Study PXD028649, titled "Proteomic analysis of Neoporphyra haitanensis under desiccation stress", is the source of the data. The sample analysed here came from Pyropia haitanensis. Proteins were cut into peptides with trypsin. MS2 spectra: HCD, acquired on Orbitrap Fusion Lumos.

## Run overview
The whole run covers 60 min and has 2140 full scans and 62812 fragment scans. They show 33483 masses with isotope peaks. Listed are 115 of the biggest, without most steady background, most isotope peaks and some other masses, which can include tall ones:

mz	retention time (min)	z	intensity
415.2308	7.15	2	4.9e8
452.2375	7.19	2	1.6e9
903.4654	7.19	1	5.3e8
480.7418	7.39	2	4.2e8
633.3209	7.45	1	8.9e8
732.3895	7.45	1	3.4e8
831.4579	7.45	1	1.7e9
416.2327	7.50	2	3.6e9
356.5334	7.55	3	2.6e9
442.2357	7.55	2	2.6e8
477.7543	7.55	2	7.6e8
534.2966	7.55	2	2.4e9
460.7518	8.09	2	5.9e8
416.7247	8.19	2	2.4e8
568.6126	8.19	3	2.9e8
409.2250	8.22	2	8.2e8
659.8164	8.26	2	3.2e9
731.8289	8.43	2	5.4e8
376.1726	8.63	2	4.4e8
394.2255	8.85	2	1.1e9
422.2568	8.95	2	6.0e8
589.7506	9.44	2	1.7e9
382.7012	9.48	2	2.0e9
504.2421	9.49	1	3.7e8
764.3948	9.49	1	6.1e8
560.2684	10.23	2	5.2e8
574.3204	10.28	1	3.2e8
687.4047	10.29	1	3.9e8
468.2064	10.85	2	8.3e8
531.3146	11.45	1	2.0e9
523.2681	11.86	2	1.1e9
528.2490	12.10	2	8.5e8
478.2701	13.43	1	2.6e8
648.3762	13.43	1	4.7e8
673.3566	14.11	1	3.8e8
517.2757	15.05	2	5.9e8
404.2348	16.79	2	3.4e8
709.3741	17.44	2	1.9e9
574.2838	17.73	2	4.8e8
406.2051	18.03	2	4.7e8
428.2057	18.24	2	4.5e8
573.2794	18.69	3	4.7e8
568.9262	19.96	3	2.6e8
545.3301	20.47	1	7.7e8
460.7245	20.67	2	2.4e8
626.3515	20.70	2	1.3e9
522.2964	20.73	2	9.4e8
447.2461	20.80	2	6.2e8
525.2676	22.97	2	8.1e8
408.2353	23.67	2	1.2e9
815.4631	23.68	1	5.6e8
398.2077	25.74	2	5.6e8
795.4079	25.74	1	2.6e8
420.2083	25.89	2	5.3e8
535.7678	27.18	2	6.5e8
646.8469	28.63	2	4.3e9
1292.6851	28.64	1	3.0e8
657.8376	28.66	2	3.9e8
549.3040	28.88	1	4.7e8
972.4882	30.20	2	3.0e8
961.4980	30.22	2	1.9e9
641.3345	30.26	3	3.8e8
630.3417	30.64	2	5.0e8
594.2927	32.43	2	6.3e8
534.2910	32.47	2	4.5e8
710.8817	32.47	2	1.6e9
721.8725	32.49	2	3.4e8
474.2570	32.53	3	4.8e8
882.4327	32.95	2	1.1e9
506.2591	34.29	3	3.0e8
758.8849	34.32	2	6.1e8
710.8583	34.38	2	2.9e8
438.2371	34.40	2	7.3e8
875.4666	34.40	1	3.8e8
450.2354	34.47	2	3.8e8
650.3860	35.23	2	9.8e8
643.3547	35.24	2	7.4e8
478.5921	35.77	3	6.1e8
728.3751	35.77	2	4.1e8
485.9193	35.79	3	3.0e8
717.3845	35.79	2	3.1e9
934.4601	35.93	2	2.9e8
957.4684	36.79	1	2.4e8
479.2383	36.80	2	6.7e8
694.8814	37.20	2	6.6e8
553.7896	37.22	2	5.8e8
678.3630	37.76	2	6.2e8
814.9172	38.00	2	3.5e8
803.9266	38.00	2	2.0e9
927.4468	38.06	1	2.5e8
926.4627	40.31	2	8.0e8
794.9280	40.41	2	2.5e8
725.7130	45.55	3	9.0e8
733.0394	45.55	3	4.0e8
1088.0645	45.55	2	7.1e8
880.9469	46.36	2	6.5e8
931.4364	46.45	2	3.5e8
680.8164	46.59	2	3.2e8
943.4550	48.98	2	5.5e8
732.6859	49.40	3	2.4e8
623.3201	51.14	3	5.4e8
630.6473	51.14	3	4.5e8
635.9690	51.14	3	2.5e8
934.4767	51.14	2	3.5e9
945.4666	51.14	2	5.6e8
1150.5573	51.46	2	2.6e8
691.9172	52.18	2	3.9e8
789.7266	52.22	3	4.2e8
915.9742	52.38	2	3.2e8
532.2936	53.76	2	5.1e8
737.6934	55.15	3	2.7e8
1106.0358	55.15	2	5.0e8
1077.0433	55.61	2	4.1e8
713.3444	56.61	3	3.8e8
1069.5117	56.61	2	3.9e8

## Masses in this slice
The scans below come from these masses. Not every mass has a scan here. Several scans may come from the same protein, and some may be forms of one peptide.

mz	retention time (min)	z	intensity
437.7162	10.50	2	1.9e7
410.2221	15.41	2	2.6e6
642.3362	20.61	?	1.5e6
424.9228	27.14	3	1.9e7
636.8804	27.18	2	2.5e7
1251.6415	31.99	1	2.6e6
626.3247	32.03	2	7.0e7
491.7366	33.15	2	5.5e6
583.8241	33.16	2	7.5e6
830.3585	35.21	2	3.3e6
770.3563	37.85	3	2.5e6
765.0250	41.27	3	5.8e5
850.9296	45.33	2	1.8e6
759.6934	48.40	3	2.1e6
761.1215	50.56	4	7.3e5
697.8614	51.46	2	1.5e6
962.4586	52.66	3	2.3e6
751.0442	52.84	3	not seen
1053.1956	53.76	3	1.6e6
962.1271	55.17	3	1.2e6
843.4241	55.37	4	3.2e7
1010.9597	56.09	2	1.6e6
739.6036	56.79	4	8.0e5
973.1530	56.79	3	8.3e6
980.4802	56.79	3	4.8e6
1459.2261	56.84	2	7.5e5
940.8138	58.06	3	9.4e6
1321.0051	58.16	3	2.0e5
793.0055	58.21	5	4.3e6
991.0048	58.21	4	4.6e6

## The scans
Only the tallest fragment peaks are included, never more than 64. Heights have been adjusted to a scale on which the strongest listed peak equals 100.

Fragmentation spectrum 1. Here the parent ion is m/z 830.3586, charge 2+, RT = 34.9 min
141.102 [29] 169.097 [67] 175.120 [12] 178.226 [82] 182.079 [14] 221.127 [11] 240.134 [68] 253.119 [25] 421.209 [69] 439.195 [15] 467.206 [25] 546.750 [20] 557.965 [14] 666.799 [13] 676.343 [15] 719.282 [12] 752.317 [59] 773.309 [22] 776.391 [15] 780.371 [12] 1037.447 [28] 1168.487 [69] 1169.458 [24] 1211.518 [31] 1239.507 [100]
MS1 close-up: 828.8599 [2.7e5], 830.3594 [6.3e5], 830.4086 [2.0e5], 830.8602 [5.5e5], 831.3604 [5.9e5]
Best candidate: ANSGHPGMPMGMAPAAY
Estimated confidence: 0.90
Competing matches: nothing close
Protein: Uncharacterized protein (I4F81_011448, A0ACC3CFC2, Pyropia yezoensis)
Peaks accounted for:
182.08,y1
253.12,y2
421.21,y4
467.21,b5
752.32,b8
1037.45,b11
1168.49,b12
1239.51,b13
1211.52,a13
141.10,int. AP-CO
169.10,int. AP
240.13,int. APA

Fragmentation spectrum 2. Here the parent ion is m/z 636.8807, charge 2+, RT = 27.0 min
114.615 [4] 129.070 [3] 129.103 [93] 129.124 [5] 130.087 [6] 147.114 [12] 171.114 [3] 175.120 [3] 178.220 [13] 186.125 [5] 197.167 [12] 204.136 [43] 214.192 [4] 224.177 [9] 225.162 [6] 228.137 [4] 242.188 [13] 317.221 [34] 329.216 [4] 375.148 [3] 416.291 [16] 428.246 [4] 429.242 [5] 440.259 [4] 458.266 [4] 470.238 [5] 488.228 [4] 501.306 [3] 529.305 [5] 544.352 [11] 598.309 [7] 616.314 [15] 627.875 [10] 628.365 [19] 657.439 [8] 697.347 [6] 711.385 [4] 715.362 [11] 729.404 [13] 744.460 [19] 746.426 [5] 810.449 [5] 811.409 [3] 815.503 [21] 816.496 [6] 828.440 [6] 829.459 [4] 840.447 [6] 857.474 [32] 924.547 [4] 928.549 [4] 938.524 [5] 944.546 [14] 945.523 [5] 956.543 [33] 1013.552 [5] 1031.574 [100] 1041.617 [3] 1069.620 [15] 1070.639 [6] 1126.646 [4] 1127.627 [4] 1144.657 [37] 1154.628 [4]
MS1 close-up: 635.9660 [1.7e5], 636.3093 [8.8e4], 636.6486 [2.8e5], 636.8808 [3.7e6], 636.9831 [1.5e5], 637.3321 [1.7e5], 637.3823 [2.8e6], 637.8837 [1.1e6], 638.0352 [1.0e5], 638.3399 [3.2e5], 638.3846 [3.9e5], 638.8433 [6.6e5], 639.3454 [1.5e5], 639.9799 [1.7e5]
Best candidate: KLSEASLQVLGK
Estimated confidence: 0.99
Competing matches: nothing close
Protein: Uncharacterized protein (I4F81_011448, A0ACC3CFC2, Pyropia yezoensis)
Peaks accounted for:
147.11,y1
204.14,y2
317.22,y3
416.29,y4
544.35,y5
657.44,y6
744.46,y7
815.50,y8
944.55,y9
1031.57,y10
1144.66,y11
242.19,b2
329.22,b3
458.27,b4
529.31,b5
729.40,b7
857.47,b8
429.24,b8²⁺
956.54,b9
1069.62,b10
1126.65,b11
129.10,y1-H2O
130.09,y1-NH3
186.13,y2-H2O
1013.55,y10-H2O
1127.63,y11-NH3
224.18,b2-H2O
225.16,b2-NH3
440.26,b4-H2O
598.31,b6-H2O
840.45,b8-NH3
938.52,b9-H2O
214.19,a2
501.31,a5
928.55,a9
627.88,parent-H2O²⁺
628.37,parent-NH3²⁺
171.11,int. LG
228.14,int. QV

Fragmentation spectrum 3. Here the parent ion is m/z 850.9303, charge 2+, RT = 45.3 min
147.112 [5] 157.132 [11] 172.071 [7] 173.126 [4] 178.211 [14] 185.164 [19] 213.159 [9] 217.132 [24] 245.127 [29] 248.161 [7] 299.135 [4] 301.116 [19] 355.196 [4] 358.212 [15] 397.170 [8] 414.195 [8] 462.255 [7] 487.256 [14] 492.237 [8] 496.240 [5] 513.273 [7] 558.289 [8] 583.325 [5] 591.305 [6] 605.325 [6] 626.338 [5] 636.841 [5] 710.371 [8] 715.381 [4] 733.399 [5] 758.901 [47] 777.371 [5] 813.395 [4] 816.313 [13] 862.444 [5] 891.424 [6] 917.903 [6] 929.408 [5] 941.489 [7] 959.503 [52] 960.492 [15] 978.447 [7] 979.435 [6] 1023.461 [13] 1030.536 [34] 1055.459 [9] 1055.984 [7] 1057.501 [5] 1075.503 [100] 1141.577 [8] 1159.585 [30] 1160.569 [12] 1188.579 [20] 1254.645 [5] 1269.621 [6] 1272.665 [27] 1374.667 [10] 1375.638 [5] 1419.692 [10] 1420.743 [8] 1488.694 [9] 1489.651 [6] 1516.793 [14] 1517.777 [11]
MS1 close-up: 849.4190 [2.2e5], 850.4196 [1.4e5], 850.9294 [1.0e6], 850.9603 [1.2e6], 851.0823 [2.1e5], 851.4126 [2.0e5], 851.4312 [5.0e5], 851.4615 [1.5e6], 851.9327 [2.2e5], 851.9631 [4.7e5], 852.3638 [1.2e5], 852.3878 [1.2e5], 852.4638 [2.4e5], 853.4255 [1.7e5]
Best candidate: VLNGELPSNWESDLK
Estimated confidence: 0.99
Competing matches: nothing close
Protein: Uncharacterized protein (I4F81_011448, A0ACC3CFC2, Pyropia yezoensis)
Peaks accounted for:
147.11,y1
462.26,y4
591.31,y5
777.37,y6
891.42,y7
978.45,y8
1075.50,y9
1188.58,y10
1374.67,y12
1488.69,y13
213.16,b2
513.27,b5
626.34,b6
1057.50,y9-H2O
496.24,b5-NH3
185.16,a2
299.14,int. PSN
301.12,int. NGE
414.20,int. LNGE

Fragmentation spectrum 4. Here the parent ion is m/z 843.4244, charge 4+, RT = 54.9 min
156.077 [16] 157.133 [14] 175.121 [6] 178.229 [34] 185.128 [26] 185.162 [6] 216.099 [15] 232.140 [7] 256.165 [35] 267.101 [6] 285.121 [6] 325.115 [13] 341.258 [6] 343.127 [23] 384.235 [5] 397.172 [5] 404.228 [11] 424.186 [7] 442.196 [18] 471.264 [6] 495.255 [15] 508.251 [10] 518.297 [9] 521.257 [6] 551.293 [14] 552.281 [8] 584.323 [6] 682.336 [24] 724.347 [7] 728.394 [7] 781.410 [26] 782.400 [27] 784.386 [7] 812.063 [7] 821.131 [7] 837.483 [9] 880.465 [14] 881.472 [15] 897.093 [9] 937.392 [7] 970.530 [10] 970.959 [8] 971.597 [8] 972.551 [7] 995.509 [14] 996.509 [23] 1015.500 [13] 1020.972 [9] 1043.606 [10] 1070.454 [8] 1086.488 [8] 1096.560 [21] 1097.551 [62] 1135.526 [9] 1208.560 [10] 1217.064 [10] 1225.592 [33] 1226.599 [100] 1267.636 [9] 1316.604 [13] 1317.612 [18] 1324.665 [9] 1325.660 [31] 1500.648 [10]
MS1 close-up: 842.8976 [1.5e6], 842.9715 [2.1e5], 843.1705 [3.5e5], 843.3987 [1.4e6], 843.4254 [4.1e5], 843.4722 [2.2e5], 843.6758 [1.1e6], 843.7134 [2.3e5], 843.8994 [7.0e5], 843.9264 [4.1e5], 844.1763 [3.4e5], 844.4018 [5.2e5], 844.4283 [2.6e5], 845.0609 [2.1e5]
Best candidate: LAALSQVGVVYVMTHDSVALGEDGPTHQPIEH
Estimated confidence: 0.90
Competing matches: nothing close
Protein: Uncharacterized protein (I4F81_011448, A0ACC3CFC2, Pyropia yezoensis)
Peaks accounted for:
156.08,y1
285.12,y2
495.26,y4
1015.50,y9
508.25,y9²⁺
1316.60,y12
1135.53,y21²⁺
1217.06,y22²⁺
185.13,b2
256.17,b3
1208.56,y22-NH3²⁺
157.13,a2
1317.61,y12+i

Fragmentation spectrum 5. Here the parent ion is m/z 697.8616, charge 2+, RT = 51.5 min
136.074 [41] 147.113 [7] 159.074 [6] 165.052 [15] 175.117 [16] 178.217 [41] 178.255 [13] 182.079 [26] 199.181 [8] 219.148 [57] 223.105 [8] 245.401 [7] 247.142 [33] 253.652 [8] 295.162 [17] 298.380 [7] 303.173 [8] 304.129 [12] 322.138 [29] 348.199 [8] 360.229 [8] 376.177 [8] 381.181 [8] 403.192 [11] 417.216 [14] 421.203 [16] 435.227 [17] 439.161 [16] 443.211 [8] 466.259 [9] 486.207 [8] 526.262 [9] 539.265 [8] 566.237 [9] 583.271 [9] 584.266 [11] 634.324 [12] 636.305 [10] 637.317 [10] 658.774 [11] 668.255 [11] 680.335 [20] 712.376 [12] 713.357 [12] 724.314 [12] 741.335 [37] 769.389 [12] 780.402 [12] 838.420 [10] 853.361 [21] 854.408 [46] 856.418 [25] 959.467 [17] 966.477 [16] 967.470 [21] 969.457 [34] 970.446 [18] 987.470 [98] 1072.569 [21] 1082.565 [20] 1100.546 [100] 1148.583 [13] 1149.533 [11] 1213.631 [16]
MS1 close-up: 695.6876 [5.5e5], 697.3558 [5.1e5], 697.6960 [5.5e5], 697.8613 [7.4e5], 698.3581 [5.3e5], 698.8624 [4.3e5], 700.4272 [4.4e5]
Best candidate: FVLSAGHGSMLIY
Estimated confidence: 0.99
Competing matches: nothing close
Protein: Uncharacterized protein (I4F81_011448, A0ACC3CFC2, Pyropia yezoensis)
Peaks accounted for:
182.08,y1
295.16,y2
1148.58,y11
247.14,b2
360.23,b3
712.38,b7
769.39,b8
856.42,b9
987.47,b10
1100.55,b11
1213.63,b12
838.42,b9-H2O
969.46,b10-H2O
1082.57,b11-H2O
219.15,a2
959.47,a10
159.07,int. SA
136.07,immonium Y

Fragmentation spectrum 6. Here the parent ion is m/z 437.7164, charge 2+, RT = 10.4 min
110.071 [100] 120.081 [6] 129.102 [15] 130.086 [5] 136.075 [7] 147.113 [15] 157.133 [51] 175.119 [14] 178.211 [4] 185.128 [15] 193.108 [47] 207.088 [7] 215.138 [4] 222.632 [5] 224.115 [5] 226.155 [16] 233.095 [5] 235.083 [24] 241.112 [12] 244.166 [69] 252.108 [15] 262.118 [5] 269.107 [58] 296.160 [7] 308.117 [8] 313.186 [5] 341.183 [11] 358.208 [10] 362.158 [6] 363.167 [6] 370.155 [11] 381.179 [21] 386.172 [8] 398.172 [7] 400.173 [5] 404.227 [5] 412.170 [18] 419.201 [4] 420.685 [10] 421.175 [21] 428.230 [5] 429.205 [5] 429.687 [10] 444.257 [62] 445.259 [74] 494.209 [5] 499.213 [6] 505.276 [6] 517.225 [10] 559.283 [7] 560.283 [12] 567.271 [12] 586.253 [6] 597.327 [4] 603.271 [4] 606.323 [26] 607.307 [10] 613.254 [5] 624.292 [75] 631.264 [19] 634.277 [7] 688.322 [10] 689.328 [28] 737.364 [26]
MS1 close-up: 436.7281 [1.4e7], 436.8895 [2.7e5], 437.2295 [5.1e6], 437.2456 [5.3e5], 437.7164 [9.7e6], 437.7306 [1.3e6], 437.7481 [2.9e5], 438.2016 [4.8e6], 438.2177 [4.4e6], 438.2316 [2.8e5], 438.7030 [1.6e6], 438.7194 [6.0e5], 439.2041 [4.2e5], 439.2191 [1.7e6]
Best candidate: HMTFNPK
Estimated confidence: 0.99
Competing matches: nothing close
Protein: Uncharacterized protein (I4F81_011448, A0ACC3CFC2, Pyropia yezoensis)
Peaks accounted for:
147.11,y1
244.17,y2
358.21,y3
505.28,y4
606.32,y5
737.36,y6
269.11,b2
370.16,b3
517.23,b4
631.26,b5
129.10,y1-H2O
130.09,y1-NH3
226.16,y2-H2O
341.18,y3-NH3
499.21,b4-H2O
613.25,b5-H2O
241.11,a2
603.27,a5
429.21,parent-NH3²⁺
363.17,int. TFN
494.21,int. MTFN
110.07,immonium H
120.08,immonium F

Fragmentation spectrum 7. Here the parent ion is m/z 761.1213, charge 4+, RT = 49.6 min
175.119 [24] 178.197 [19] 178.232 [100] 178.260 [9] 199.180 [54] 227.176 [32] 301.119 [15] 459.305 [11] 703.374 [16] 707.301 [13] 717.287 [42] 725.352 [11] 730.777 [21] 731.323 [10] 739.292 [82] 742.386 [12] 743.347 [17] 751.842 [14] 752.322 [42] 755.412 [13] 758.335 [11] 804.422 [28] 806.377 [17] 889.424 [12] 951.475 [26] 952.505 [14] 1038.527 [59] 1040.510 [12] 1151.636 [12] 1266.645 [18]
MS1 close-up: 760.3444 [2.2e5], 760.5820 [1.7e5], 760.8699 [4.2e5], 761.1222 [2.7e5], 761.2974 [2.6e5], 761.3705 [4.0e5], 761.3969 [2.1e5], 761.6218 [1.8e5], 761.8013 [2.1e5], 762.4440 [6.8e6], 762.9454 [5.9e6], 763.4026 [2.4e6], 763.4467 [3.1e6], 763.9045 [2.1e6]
Best candidate: LIVMYDDNHISIDGSTDISFTEDVGKR isolated at M+1
Estimated confidence: 0.90
Competing matches: nothing close
Protein: Uncharacterized protein (I4F81_011448, A0ACC3CFC2, Pyropia yezoensis)
Peaks accounted for:
175.12,y1
459.31,y4
703.37,y6
804.42,y7
1038.53,y9
1266.65,y11
227.18,b2
199.18,a2

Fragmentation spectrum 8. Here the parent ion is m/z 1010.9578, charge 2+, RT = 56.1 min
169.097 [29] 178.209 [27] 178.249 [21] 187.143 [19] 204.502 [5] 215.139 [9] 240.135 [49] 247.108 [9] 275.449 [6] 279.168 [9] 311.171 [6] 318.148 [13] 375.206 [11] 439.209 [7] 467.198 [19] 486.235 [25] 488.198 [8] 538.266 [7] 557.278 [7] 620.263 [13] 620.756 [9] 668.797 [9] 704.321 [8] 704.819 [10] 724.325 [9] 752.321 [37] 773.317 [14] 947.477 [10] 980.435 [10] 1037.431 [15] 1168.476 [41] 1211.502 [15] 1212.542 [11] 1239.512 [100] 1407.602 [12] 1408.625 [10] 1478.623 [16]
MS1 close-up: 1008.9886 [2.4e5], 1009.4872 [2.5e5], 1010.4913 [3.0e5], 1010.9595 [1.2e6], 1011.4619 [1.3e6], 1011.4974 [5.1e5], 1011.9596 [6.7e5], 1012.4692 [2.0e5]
Compared with scan 1, the neutral mass is about 361.20 Da heavier. Shared peaks include that scan's b5, b8, b11, b12 and b13.
Best candidate: ANSGHPGMPMGMAPAAYTLF
Estimated confidence: 0.90
Competing matches: nothing close
Protein: Uncharacterized protein (I4F81_011448, A0ACC3CFC2, Pyropia yezoensis)
Peaks accounted for:
279.17,y2
467.20,b5
752.32,b8
1037.43,b11
1168.48,b12
1239.51,b13
620.26,b13²⁺
1407.60,b15
1478.62,b16
439.21,a5
724.33,a8
169.10,int. AP
187.14,int. TL-CO
215.14,int. TL
240.14,int. APA
311.17,int. APAA
488.20,int. PMGMA

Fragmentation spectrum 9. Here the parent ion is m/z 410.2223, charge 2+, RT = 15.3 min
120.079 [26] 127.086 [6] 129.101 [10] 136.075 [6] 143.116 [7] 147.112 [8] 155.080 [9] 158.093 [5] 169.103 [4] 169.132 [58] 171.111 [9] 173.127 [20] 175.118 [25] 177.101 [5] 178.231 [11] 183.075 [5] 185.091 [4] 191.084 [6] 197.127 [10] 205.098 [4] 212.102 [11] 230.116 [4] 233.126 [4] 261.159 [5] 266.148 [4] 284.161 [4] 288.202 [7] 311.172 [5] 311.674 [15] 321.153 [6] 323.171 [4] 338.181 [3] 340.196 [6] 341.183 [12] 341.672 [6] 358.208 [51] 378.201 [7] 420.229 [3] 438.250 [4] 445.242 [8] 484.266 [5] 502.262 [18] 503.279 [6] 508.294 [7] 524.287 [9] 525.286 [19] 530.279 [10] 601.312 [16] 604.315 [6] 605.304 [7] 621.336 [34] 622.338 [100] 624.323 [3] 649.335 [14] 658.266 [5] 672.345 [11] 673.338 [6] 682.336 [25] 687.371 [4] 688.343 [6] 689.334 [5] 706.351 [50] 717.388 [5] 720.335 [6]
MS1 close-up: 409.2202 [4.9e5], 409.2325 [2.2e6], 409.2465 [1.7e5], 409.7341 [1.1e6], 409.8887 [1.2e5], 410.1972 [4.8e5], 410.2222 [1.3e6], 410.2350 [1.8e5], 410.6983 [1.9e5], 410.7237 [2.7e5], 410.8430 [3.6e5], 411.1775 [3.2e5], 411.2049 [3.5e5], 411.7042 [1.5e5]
Best candidate: IGFGSPNK
Estimated confidence: 0.99
Competing matches: nothing close
Protein: Uncharacterized protein (I4F81_011448, A0ACC3CFC2, Pyropia yezoensis)
Peaks accounted for:
147.11,y1
261.16,y2
358.21,y3
445.24,y4
502.26,y5
649.34,y6
706.35,y7
171.11,b2
673.34,b7
129.10,y1-H2O
340.20,y3-H2O
341.18,y3-NH3
688.34,y7-H2O
689.33,y7-NH3
143.12,a2
120.08,immonium F

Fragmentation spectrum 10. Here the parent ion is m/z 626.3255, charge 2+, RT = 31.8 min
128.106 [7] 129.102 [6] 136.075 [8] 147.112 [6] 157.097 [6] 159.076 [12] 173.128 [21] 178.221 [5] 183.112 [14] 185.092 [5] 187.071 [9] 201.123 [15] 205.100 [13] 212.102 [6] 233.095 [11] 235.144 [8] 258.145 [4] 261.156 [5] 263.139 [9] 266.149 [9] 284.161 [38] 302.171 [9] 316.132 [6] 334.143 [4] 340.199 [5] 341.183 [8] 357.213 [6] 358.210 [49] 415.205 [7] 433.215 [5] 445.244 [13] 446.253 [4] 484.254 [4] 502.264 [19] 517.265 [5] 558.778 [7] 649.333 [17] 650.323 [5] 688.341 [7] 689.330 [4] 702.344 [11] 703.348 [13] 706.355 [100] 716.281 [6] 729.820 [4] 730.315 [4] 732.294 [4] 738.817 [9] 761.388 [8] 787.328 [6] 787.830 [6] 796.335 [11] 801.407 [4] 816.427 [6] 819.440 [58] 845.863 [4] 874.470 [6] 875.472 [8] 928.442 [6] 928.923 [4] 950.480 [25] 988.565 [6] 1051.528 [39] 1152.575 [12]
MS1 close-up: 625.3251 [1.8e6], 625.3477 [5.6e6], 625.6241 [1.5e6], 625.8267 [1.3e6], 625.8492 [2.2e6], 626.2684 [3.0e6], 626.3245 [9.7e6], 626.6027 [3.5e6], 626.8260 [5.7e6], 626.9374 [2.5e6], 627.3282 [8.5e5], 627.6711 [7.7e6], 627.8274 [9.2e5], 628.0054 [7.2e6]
Relative to scan 9, the neutral mass is about 432.21 Da heavier. Recurring here: scan 9's y1, y2, y3, y4, y5, y6 and y7.
Best candidate: VTTMIGFGSPNK
Estimated confidence: 0.99
Competing matches: nothing close
Protein: Uncharacterized protein (I4F81_011448, A0ACC3CFC2, Pyropia yezoensis)
Peaks accounted for:
147.11,y1
261.16,y2
358.21,y3
445.24,y4
502.26,y5
649.33,y6
706.36,y7
819.44,y8
950.48,y9
1051.53,y10
1152.58,y11
201.12,b2
302.17,b3
433.22,b4
129.10,y1-H2O
340.20,y3-H2O
341.18,y3-NH3
484.25,y5-H2O
688.34,y7-H2O
689.33,y7-NH3
517.27,y10-H2O²⁺
183.11,b2-H2O
284.16,b3-H2O
415.21,b4-H2O
173.13,a2
157.10,int. SP-CO
185.09,int. SP
205.10,int. GF
212.10,int. PN
233.10,int. TM
316.13,int. TTM-H2O
334.14,int. TTM

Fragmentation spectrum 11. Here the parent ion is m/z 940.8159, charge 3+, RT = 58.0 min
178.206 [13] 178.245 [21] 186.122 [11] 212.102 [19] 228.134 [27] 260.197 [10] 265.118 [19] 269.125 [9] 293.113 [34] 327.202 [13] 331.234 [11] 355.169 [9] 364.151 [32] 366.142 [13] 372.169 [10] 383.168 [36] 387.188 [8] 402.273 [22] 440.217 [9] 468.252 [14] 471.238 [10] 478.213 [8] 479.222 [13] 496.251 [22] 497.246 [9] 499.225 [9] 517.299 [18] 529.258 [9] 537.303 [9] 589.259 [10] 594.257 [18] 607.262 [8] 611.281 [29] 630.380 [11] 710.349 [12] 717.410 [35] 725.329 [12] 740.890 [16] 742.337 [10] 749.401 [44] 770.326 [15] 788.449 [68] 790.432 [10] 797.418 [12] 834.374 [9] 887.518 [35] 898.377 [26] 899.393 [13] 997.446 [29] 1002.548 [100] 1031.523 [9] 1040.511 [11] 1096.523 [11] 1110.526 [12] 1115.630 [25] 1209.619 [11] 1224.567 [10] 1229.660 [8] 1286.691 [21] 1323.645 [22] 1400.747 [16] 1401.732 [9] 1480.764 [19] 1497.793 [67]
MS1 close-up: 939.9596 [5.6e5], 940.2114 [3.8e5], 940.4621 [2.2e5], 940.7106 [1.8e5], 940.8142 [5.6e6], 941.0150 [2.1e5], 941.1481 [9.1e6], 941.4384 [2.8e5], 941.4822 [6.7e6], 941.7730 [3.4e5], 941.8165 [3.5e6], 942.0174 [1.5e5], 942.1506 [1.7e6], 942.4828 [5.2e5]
Best candidate: no reliable match

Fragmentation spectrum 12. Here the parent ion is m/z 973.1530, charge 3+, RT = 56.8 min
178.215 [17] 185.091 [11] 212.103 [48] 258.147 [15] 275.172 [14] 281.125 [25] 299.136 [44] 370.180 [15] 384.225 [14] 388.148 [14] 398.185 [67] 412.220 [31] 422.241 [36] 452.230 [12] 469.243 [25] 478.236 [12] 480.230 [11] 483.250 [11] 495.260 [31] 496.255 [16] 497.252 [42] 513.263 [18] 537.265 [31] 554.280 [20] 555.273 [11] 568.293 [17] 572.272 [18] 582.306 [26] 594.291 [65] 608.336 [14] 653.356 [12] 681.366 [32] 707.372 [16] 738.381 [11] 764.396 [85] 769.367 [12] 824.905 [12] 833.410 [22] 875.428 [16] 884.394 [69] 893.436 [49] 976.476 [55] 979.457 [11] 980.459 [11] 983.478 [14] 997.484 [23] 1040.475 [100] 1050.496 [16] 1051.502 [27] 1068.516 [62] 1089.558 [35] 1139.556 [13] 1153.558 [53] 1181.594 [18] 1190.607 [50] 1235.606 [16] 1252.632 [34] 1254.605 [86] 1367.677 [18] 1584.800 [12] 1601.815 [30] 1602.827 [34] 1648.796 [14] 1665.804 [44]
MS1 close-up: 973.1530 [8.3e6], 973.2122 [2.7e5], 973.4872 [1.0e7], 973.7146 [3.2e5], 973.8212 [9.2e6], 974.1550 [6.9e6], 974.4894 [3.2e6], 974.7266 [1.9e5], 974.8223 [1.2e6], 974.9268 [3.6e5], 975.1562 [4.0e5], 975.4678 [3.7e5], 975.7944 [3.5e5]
Best candidate: AVPNWIGGSADLAPSNLTIM(+15.99)EGLGDFQK
Estimated confidence: 0.98
Competing matches: nothing close
Protein: Uncharacterized protein (I4F81_011448, A0ACC3CFC2, Pyropia yezoensis)
Peaks accounted for:
275.17,y2
422.24,y3
537.27,y4
594.29,y5
707.37,y6
764.40,y7
893.44,y8
1040.48,y9
1153.56,y10
1254.61,y11
1367.68,y12
1665.80,y15
833.41,y15²⁺
568.29,b5
681.37,b6
738.38,b7
1068.52,b11
1181.59,b12
1252.63,b13
258.15,y2-NH3
875.43,y8-H2O
976.48,y9-CH4SO
1089.56,y10-CH4SO
1190.61,y11-CH4SO
1601.82,y15-CH4SO
1648.80,y15-NH3
824.91,y15-NH3²⁺
1050.50,b11-H2O
1051.50,b11-NH3
1235.61,b13-NH3
185.09,int. PS
212.10,int. PN
281.13,int. PSN-H2O
299.14,int. PSN
398.19,int. PNW
412.22,int. PSNL
497.25,int. VPNW
513.26,int. PSNLT
1602.83,y15-CH4SO+i

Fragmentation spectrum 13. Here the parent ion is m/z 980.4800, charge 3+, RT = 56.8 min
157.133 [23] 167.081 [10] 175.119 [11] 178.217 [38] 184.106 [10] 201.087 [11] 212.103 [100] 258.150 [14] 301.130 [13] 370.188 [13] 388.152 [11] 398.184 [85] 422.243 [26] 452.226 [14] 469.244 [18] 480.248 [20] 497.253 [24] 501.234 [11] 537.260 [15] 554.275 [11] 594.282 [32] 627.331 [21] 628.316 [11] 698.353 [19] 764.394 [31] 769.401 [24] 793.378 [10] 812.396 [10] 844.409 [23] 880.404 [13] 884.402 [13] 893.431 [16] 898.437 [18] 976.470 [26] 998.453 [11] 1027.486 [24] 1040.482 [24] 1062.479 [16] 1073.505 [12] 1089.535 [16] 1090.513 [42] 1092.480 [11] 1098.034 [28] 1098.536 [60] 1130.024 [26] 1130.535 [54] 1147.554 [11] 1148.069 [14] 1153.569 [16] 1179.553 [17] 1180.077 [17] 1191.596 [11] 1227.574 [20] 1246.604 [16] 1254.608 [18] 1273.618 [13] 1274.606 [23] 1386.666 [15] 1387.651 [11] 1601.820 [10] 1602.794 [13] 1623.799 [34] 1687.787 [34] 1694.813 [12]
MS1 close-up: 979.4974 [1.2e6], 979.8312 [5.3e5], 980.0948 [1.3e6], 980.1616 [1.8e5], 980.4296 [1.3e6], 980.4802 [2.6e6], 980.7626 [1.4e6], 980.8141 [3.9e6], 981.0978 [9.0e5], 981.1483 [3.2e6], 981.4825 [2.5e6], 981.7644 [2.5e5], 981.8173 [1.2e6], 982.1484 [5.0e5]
Best candidate: AVPNWIGGSADLAPSNLTIM(+15.99)EGLGDFQK with a sodium ion in place of a proton (+21.982 Da); the site is not settled
Estimated confidence: 0.40
Competing matches: nothing close
Protein: Uncharacterized protein (I4F81_011448, A0ACC3CFC2, Pyropia yezoensis), if the peptide is right
Peaks accounted for:
422.24,y3
537.26,y4
594.28,y5
764.39,y7
893.43,y8
1040.48,y9
1153.57,y10
1254.61,y11
1130.02,y22²⁺
1090.51,b11
1274.61,b13
258.15,y2-NH3
976.47,y9-CH4SO
1601.82,y15-CH4SO
1098.03,y22-CH4SO²⁺
398.18,int. PNW
497.25,int. VPNW
1098.54,y22-CH4SO²⁺+i
1130.54,y22²⁺+i

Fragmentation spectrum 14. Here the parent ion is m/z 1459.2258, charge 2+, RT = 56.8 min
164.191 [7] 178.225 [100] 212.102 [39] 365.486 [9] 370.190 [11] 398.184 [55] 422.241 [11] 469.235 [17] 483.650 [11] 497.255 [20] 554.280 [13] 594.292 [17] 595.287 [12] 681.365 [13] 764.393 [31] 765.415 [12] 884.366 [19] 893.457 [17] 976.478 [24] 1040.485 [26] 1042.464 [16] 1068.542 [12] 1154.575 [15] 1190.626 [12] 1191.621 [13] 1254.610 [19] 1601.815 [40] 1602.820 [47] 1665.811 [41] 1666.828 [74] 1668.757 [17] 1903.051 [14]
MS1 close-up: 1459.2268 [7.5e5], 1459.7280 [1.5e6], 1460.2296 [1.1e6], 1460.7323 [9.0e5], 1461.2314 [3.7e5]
Same neutral mass as scan 12, in a different charge state and at about the same time. Shared peaks include scan 12's b6, y3, y5, y7, y9, y11 and y15.
Best candidate: AVPNWIGGSADLAPSNLTIM(+15.99)EGLGDFQK
Estimated confidence: 0.90
Competing matches: nothing close
Protein: Uncharacterized protein (I4F81_011448, A0ACC3CFC2, Pyropia yezoensis)
Peaks accounted for:
422.24,y3
594.29,y5
764.39,y7
1040.49,y9
1254.61,y11
1665.81,y15
681.37,b6
976.48,y9-CH4SO
1601.82,y15-CH4SO
398.18,int. PNW
497.26,int. VPNW
1602.82,y15-CH4SO+i
1666.83,y15+i

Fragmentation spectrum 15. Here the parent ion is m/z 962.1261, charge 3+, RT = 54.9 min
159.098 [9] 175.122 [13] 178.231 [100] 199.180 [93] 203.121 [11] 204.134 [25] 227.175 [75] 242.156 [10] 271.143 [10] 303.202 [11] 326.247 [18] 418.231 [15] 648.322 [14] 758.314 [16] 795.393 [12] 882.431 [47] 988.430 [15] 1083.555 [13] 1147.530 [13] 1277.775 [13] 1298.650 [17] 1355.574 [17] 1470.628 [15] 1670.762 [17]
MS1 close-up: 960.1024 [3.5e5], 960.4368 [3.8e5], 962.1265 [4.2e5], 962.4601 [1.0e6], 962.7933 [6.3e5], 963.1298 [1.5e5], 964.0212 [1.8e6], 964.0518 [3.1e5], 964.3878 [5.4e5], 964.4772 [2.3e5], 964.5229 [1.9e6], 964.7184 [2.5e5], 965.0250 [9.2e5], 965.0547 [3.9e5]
Best candidate: LIVMYDDNHISIDGSTDISFTEDVGK
Estimated confidence: 0.90
Competing matches: nothing close
Protein: Uncharacterized protein (I4F81_011448, A0ACC3CFC2, Pyropia yezoensis)
Peaks accounted for:
204.13,y2
303.20,y3
418.23,y4
648.32,y6
795.39,y7
882.43,y8
1670.76,y16
227.18,b2
326.25,b3
199.18,a2

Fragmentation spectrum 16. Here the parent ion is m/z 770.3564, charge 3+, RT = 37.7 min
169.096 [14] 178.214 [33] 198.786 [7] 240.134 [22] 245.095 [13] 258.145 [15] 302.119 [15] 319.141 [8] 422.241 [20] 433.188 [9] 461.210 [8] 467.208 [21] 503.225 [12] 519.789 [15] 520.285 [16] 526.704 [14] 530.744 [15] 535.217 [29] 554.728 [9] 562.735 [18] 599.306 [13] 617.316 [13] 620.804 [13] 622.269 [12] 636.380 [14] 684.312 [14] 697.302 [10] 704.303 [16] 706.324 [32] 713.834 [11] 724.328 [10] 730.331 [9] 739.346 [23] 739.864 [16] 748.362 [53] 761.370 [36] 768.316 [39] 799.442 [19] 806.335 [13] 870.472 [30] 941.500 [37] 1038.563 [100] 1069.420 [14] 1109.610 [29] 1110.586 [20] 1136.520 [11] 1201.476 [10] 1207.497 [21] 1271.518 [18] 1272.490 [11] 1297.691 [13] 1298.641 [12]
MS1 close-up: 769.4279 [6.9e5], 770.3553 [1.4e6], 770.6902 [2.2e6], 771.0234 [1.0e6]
Best candidate: ANSGHPGM(+15.99)PM(+15.99)GMAPAAYTLFQK
Estimated confidence: 0.95
Competing matches: nothing close
Protein: Uncharacterized protein (I4F81_011448, A0ACC3CFC2, Pyropia yezoensis)
Peaks accounted for:
422.24,y3
636.38,y5
799.44,y6
870.47,y7
941.50,y8
1038.56,y9
519.79,y9²⁺
1109.61,y10
1297.69,y12
467.21,b5
768.32,b8
433.19,b9²⁺
1069.42,b11
535.22,b11²⁺
1271.52,b13
258.15,y2-NH3
713.83,y13-H2O²⁺
526.70,b11-NH3²⁺
240.13,int. APA
302.12,int. PGM(+15.99)
520.29,y9²⁺+i

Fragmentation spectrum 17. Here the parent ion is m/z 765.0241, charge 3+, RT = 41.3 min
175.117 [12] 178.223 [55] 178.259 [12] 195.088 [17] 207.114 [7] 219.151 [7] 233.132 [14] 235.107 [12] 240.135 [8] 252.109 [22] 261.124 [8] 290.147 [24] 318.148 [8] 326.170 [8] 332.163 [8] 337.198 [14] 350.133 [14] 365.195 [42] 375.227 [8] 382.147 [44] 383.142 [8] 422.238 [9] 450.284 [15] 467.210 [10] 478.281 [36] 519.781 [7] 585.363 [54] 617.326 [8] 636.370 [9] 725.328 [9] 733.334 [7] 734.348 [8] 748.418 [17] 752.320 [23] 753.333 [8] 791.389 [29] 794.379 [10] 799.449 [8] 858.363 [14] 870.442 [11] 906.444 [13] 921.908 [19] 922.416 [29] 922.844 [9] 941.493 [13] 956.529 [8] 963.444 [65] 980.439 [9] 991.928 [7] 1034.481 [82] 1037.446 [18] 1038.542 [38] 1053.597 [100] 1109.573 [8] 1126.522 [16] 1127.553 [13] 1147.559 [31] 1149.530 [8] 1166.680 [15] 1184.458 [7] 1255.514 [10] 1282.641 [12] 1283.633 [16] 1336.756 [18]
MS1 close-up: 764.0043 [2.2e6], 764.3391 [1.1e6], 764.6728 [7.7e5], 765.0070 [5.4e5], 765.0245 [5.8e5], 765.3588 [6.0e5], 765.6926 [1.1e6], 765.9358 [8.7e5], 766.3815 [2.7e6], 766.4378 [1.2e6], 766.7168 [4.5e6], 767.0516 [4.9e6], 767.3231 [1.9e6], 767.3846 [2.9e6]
Best candidate: ANSGHPGMPM(+15.99)GMAPAAYTLFQK
Estimated confidence: 0.45
Competing matches: ANSGHPGMPMGM(+15.99)APAAYTLFQK, 0.40
Protein: Uncharacterized protein (I4F81_011448, A0ACC3CFC2, Pyropia yezoensis)
Fragments explained for the leading candidate:
422.24,y3
636.37,y5
799.45,y6
941.49,y8
1038.54,y9
519.78,y9²⁺
752.32,b8
1184.46,b12
1255.51,b13

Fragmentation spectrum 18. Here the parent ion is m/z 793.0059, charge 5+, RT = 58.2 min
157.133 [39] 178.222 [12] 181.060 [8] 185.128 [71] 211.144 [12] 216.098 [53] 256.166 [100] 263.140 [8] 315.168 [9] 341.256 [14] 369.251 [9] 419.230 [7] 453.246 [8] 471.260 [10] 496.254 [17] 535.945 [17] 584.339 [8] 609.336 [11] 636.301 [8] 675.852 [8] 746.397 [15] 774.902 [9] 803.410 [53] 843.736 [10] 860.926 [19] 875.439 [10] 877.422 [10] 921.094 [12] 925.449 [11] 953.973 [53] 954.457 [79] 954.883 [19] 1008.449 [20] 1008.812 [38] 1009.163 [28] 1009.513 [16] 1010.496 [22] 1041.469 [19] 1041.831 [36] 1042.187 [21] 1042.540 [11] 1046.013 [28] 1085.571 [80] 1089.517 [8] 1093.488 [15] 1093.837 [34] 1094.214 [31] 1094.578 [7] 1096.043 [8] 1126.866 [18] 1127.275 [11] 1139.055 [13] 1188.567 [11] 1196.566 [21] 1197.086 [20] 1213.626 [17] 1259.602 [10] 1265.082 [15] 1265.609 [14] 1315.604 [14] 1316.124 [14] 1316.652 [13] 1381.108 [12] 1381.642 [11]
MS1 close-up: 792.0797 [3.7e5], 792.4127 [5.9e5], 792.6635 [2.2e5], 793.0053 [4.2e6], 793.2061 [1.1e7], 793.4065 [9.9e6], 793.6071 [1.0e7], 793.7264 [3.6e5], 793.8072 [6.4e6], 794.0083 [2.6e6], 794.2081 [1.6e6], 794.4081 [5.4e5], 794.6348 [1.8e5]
Compared with scan 4, this peptide measures about 590.32 Da heavier. The peaks in common include that scan's b2 and b3. Moved by the same mass, divided by the ion's charge: scan 4's y1 to 746.40 (y6 here), y2 to 875.44 (y7 here), y4 to 1085.57 (y9 here), y9²⁺ to 803.41 (y14²⁺ here).
Best candidate: LAALSQVGVVYVMTHDSVALGEDGPTHQPIEHLASYR
Estimated confidence: 0.99
Competing matches: nothing close
Protein: Uncharacterized protein (I4F81_011448, A0ACC3CFC2, Pyropia yezoensis)
Peaks accounted for:
496.25,y4
609.34,y5
746.40,y6
875.44,y7
1085.57,y9
1213.63,y10
675.85,y11²⁺
774.90,y13²⁺
803.41,y14²⁺
535.95,y14³⁺
860.93,y15²⁺
925.45,y16²⁺
953.97,y17²⁺
636.30,y17³⁺
1010.50,y18²⁺
1046.01,y19²⁺
1139.06,y21²⁺
1196.57,y22²⁺
843.74,y23³⁺
877.42,y24³⁺
921.09,y25³⁺
185.13,b2
256.17,b3
369.25,b4
584.34,b6
157.13,a2
341.26,a4
211.14,int. PI
216.10,int. SQ
263.14,int. VY
315.17,int. SQV
419.23,int. GVVY

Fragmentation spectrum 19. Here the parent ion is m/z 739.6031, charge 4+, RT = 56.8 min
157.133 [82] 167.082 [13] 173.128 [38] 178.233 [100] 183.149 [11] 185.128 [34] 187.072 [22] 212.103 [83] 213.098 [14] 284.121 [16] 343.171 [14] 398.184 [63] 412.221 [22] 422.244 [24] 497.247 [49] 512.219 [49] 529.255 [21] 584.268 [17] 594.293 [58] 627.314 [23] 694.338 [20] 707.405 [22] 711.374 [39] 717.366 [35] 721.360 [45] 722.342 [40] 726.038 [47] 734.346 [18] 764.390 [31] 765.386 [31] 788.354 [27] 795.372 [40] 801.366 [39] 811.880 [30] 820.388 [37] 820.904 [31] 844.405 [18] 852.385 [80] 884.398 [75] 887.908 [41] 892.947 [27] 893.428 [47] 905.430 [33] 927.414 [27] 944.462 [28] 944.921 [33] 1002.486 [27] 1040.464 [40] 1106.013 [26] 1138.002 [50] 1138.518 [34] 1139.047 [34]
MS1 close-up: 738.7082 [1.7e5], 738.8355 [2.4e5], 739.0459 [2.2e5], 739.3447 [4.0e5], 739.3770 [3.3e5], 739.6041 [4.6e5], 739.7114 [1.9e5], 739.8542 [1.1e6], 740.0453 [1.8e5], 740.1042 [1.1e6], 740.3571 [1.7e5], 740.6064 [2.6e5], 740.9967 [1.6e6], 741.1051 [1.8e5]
Best candidate: none found

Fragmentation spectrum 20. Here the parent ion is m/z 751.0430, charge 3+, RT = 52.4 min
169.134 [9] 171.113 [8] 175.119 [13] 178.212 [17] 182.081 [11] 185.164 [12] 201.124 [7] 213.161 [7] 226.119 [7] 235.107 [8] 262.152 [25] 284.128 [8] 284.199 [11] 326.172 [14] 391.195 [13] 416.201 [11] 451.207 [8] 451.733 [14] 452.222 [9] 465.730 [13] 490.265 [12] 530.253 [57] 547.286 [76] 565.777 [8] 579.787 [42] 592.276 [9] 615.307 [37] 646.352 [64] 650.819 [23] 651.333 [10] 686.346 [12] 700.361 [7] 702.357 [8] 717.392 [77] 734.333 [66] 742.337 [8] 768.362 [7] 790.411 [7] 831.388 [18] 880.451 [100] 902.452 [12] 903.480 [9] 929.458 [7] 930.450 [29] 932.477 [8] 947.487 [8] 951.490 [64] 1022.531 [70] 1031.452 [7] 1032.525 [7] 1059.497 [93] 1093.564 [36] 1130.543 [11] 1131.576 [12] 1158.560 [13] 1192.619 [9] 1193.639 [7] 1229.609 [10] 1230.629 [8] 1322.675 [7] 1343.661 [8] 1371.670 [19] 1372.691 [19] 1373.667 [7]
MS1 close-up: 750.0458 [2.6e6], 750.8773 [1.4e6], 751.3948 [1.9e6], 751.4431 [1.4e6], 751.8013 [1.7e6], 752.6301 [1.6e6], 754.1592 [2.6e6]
Best candidate: MYRPADPVEVAAAYAVGVESR
Estimated confidence: 0.99
Competing matches: nothing close
Protein: Uncharacterized protein (I4F81_011448, A0ACC3CFC2, Pyropia yezoensis)
Peaks accounted for:
175.12,y1
262.15,y2
391.20,y3
490.27,y4
547.29,y5
646.35,y6
717.39,y7
880.45,y8
951.49,y9
1022.53,y10
1093.56,y11
1192.62,y12
451.21,b3
734.33,b6
831.39,b7
416.20,b7²⁺
930.45,b8
465.73,b8²⁺
1059.50,b9
530.25,b9²⁺
1158.56,b10
579.79,b10²⁺
1229.61,b11
615.31,b11²⁺
650.82,b12²⁺
1371.67,b13
686.35,b13²⁺
700.36,y7-NH3
702.36,y14-NH3²⁺
171.11,int. VA
235.11,int. AY
284.13,int. PAD
326.17,int. PVE

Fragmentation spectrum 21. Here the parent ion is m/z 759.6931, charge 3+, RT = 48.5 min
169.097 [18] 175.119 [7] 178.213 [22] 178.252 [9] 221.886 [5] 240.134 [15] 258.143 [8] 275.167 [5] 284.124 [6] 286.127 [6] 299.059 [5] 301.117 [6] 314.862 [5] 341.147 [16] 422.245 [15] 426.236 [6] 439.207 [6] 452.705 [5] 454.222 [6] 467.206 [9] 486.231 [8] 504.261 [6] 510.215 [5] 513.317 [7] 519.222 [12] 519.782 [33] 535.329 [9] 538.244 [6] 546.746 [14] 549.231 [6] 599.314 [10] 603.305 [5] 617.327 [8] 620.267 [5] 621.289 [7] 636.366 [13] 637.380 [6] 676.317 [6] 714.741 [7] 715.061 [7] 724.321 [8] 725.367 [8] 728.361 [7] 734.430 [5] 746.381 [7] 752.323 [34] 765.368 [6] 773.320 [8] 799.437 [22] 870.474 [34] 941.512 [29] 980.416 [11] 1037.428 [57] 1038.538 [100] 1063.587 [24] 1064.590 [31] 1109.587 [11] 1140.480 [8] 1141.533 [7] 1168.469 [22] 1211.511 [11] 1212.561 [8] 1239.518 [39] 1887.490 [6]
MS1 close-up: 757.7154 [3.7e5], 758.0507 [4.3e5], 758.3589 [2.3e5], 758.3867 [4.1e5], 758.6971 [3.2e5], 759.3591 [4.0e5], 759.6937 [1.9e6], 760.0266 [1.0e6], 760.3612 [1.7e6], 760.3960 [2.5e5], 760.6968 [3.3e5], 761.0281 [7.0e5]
Against scan 16, this peptide measures about 31.99 Da lighter. The peaks in common include scan 16's b5, y3, y5, y6, y7, y8, y9²⁺ and y10. Moved by the same mass, divided by the ion's charge: that scan's b11 to 1037.43, b11²⁺ to 519.22, b13 to 1239.52.
Best candidate: ANSGHPGMPMGMAPAAYTLFQK
Estimated confidence: 0.99
Competing matches: nothing close
Protein: Uncharacterized protein (I4F81_011448, A0ACC3CFC2, Pyropia yezoensis)
Peaks accounted for:
275.17,y2
422.25,y3
535.33,y4
636.37,y5
799.44,y6
870.47,y7
941.51,y8
519.78,y9²⁺
1109.59,y10
467.21,b5
752.32,b8
980.42,b10
1037.43,b11
519.22,b11²⁺
1168.47,b12
1239.52,b13
620.27,b13²⁺
258.14,y2-NH3
510.22,b11-H2O²⁺
439.21,a5
724.32,a8
1140.48,a12
1211.51,a13
169.10,int. AP
240.13,int. APA
617.33,int. PAAYTL

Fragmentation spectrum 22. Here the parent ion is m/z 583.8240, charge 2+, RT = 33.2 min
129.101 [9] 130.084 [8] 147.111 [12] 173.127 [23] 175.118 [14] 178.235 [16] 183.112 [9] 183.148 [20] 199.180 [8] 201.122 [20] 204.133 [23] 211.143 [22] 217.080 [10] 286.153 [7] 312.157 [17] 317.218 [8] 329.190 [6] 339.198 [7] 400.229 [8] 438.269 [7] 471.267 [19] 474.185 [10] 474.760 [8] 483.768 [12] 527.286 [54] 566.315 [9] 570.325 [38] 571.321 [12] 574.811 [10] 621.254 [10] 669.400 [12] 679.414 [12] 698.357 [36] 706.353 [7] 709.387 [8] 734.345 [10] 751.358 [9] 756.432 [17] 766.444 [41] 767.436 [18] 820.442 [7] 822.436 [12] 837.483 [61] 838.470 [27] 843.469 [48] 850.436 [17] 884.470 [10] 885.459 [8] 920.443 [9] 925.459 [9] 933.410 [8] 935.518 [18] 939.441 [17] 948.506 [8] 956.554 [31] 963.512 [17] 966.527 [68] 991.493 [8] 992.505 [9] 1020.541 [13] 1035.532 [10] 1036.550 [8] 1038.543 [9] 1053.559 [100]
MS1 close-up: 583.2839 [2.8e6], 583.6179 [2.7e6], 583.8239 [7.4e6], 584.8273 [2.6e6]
Best candidate: no reliable match

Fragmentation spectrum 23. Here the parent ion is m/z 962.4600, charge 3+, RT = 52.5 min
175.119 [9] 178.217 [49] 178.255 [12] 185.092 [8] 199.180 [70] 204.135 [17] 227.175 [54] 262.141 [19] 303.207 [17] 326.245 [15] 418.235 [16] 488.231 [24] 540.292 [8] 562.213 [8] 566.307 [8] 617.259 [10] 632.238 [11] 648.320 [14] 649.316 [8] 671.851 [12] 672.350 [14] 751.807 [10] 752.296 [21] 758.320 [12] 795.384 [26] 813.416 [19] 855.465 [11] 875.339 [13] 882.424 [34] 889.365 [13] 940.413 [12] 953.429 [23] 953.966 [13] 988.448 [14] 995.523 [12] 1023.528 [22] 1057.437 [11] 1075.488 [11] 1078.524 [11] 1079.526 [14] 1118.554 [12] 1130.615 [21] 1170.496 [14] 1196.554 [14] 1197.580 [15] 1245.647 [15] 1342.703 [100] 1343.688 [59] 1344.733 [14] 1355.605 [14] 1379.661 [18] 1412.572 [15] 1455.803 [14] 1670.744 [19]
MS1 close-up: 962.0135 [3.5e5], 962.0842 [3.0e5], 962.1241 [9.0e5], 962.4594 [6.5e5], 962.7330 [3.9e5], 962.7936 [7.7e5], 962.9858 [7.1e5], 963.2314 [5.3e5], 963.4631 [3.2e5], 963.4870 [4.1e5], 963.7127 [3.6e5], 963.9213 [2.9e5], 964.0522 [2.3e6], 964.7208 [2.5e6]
Best candidate: LIVMYDDNHISIDGSTDISFTEDVGK isolated at M+1
Estimated confidence: 0.90
Competing matches: nothing close
Protein: Uncharacterized protein (I4F81_011448, A0ACC3CFC2, Pyropia yezoensis)
Peaks accounted for:
204.14,y2
303.21,y3
418.24,y4
648.32,y6
795.38,y7
882.42,y8
995.52,y9
1670.74,y16
1075.49,y20²⁺
227.18,b2
326.25,b3
1196.55,b10-H2O
1197.58,b10-NH3
199.18,a2

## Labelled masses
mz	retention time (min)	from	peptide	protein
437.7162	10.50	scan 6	HMTFNPK	Uncharacterized protein (A0ACC3CFC2)
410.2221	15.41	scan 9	IGFGSPNK	Uncharacterized protein (A0ACC3CFC2)
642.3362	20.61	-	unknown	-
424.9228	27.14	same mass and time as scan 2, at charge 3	KLSEASLQVLGK	Uncharacterized protein (A0ACC3CFC2)
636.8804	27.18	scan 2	KLSEASLQVLGK	Uncharacterized protein (A0ACC3CFC2)
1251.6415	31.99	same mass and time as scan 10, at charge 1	VTTMIGFGSPNK	Uncharacterized protein (A0ACC3CFC2)
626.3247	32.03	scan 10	VTTMIGFGSPNK	Uncharacterized protein (A0ACC3CFC2)
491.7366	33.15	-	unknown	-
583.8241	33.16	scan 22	unknown	-
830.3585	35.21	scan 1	ANSGHPGMPMGMAPAAY	Uncharacterized protein (A0ACC3CFC2)
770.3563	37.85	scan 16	ANSGHPGM(+15.99)PM(+15.99)GMAPAAYTLFQK	Uncharacterized protein (A0ACC3CFC2)
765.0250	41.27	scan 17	ANSGHPGMPM(+15.99)GMAPAAYTLFQK (site uncertain)	Uncharacterized protein (A0ACC3CFC2)
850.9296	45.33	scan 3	VLNGELPSNWESDLK	Uncharacterized protein (A0ACC3CFC2)
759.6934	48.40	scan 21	ANSGHPGMPMGMAPAAYTLFQK	Uncharacterized protein (A0ACC3CFC2)
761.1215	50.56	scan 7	LIVMYDDNHISIDGSTDISFTEDVGKR isolated at M+1	Uncharacterized protein (A0ACC3CFC2)
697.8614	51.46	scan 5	FVLSAGHGSMLIY	Uncharacterized protein (A0ACC3CFC2)
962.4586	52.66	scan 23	LIVMYDDNHISIDGSTDISFTEDVGK isolated at M+1	Uncharacterized protein (A0ACC3CFC2)
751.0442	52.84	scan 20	MYRPADPVEVAAAYAVGVESR	Uncharacterized protein (A0ACC3CFC2)
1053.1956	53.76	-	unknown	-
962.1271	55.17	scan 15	LIVMYDDNHISIDGSTDISFTEDVGK	Uncharacterized protein (A0ACC3CFC2)
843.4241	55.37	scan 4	LAALSQVGVVYVMTHDSVALGEDGPTHQPIEH	Uncharacterized protein (A0ACC3CFC2)
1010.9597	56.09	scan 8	ANSGHPGMPMGMAPAAYTLF	Uncharacterized protein (A0ACC3CFC2)
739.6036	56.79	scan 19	unknown	-
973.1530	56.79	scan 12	AVPNWIGGSADLAPSNLTIM(+15.99)EGLGDFQK	Uncharacterized protein (A0ACC3CFC2)
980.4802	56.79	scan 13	AVPNWIGGSADLAPSNLTIM(+15.99)EGLGDFQK + a sodium ion in place of a proton (+21.982 Da) (site open) (only a guess)	Uncharacterized protein (A0ACC3CFC2), if the peptide is right
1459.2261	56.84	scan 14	AVPNWIGGSADLAPSNLTIM(+15.99)EGLGDFQK	Uncharacterized protein (A0ACC3CFC2)
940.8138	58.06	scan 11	unknown	-
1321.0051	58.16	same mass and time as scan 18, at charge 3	LAALSQVGVVYVMTHDSVALGEDGPTHQPIEHLASYR	Uncharacterized protein (A0ACC3CFC2)
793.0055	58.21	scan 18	LAALSQVGVVYVMTHDSVALGEDGPTHQPIEHLASYR	Uncharacterized protein (A0ACC3CFC2)
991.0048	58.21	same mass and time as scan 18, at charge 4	LAALSQVGVVYVMTHDSVALGEDGPTHQPIEHLASYR	Uncharacterized protein (A0ACC3CFC2)

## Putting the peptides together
- Scans 1, 2, 3, 4, 5, 6, 7, 8, 9, 10, 12, 14, 15, 16, 17, 18, 20, 21 and 23: 15 peptides of Uncharacterized protein (I4F81_011448, A0ACC3CFC2, Pyropia yezoensis). These scans cover residues 92-120, 130-142, 249-275, 315-326, 402-416, 429-468, 519-555 and 562-582 of its 733 residues. Scan 13 may belong here too.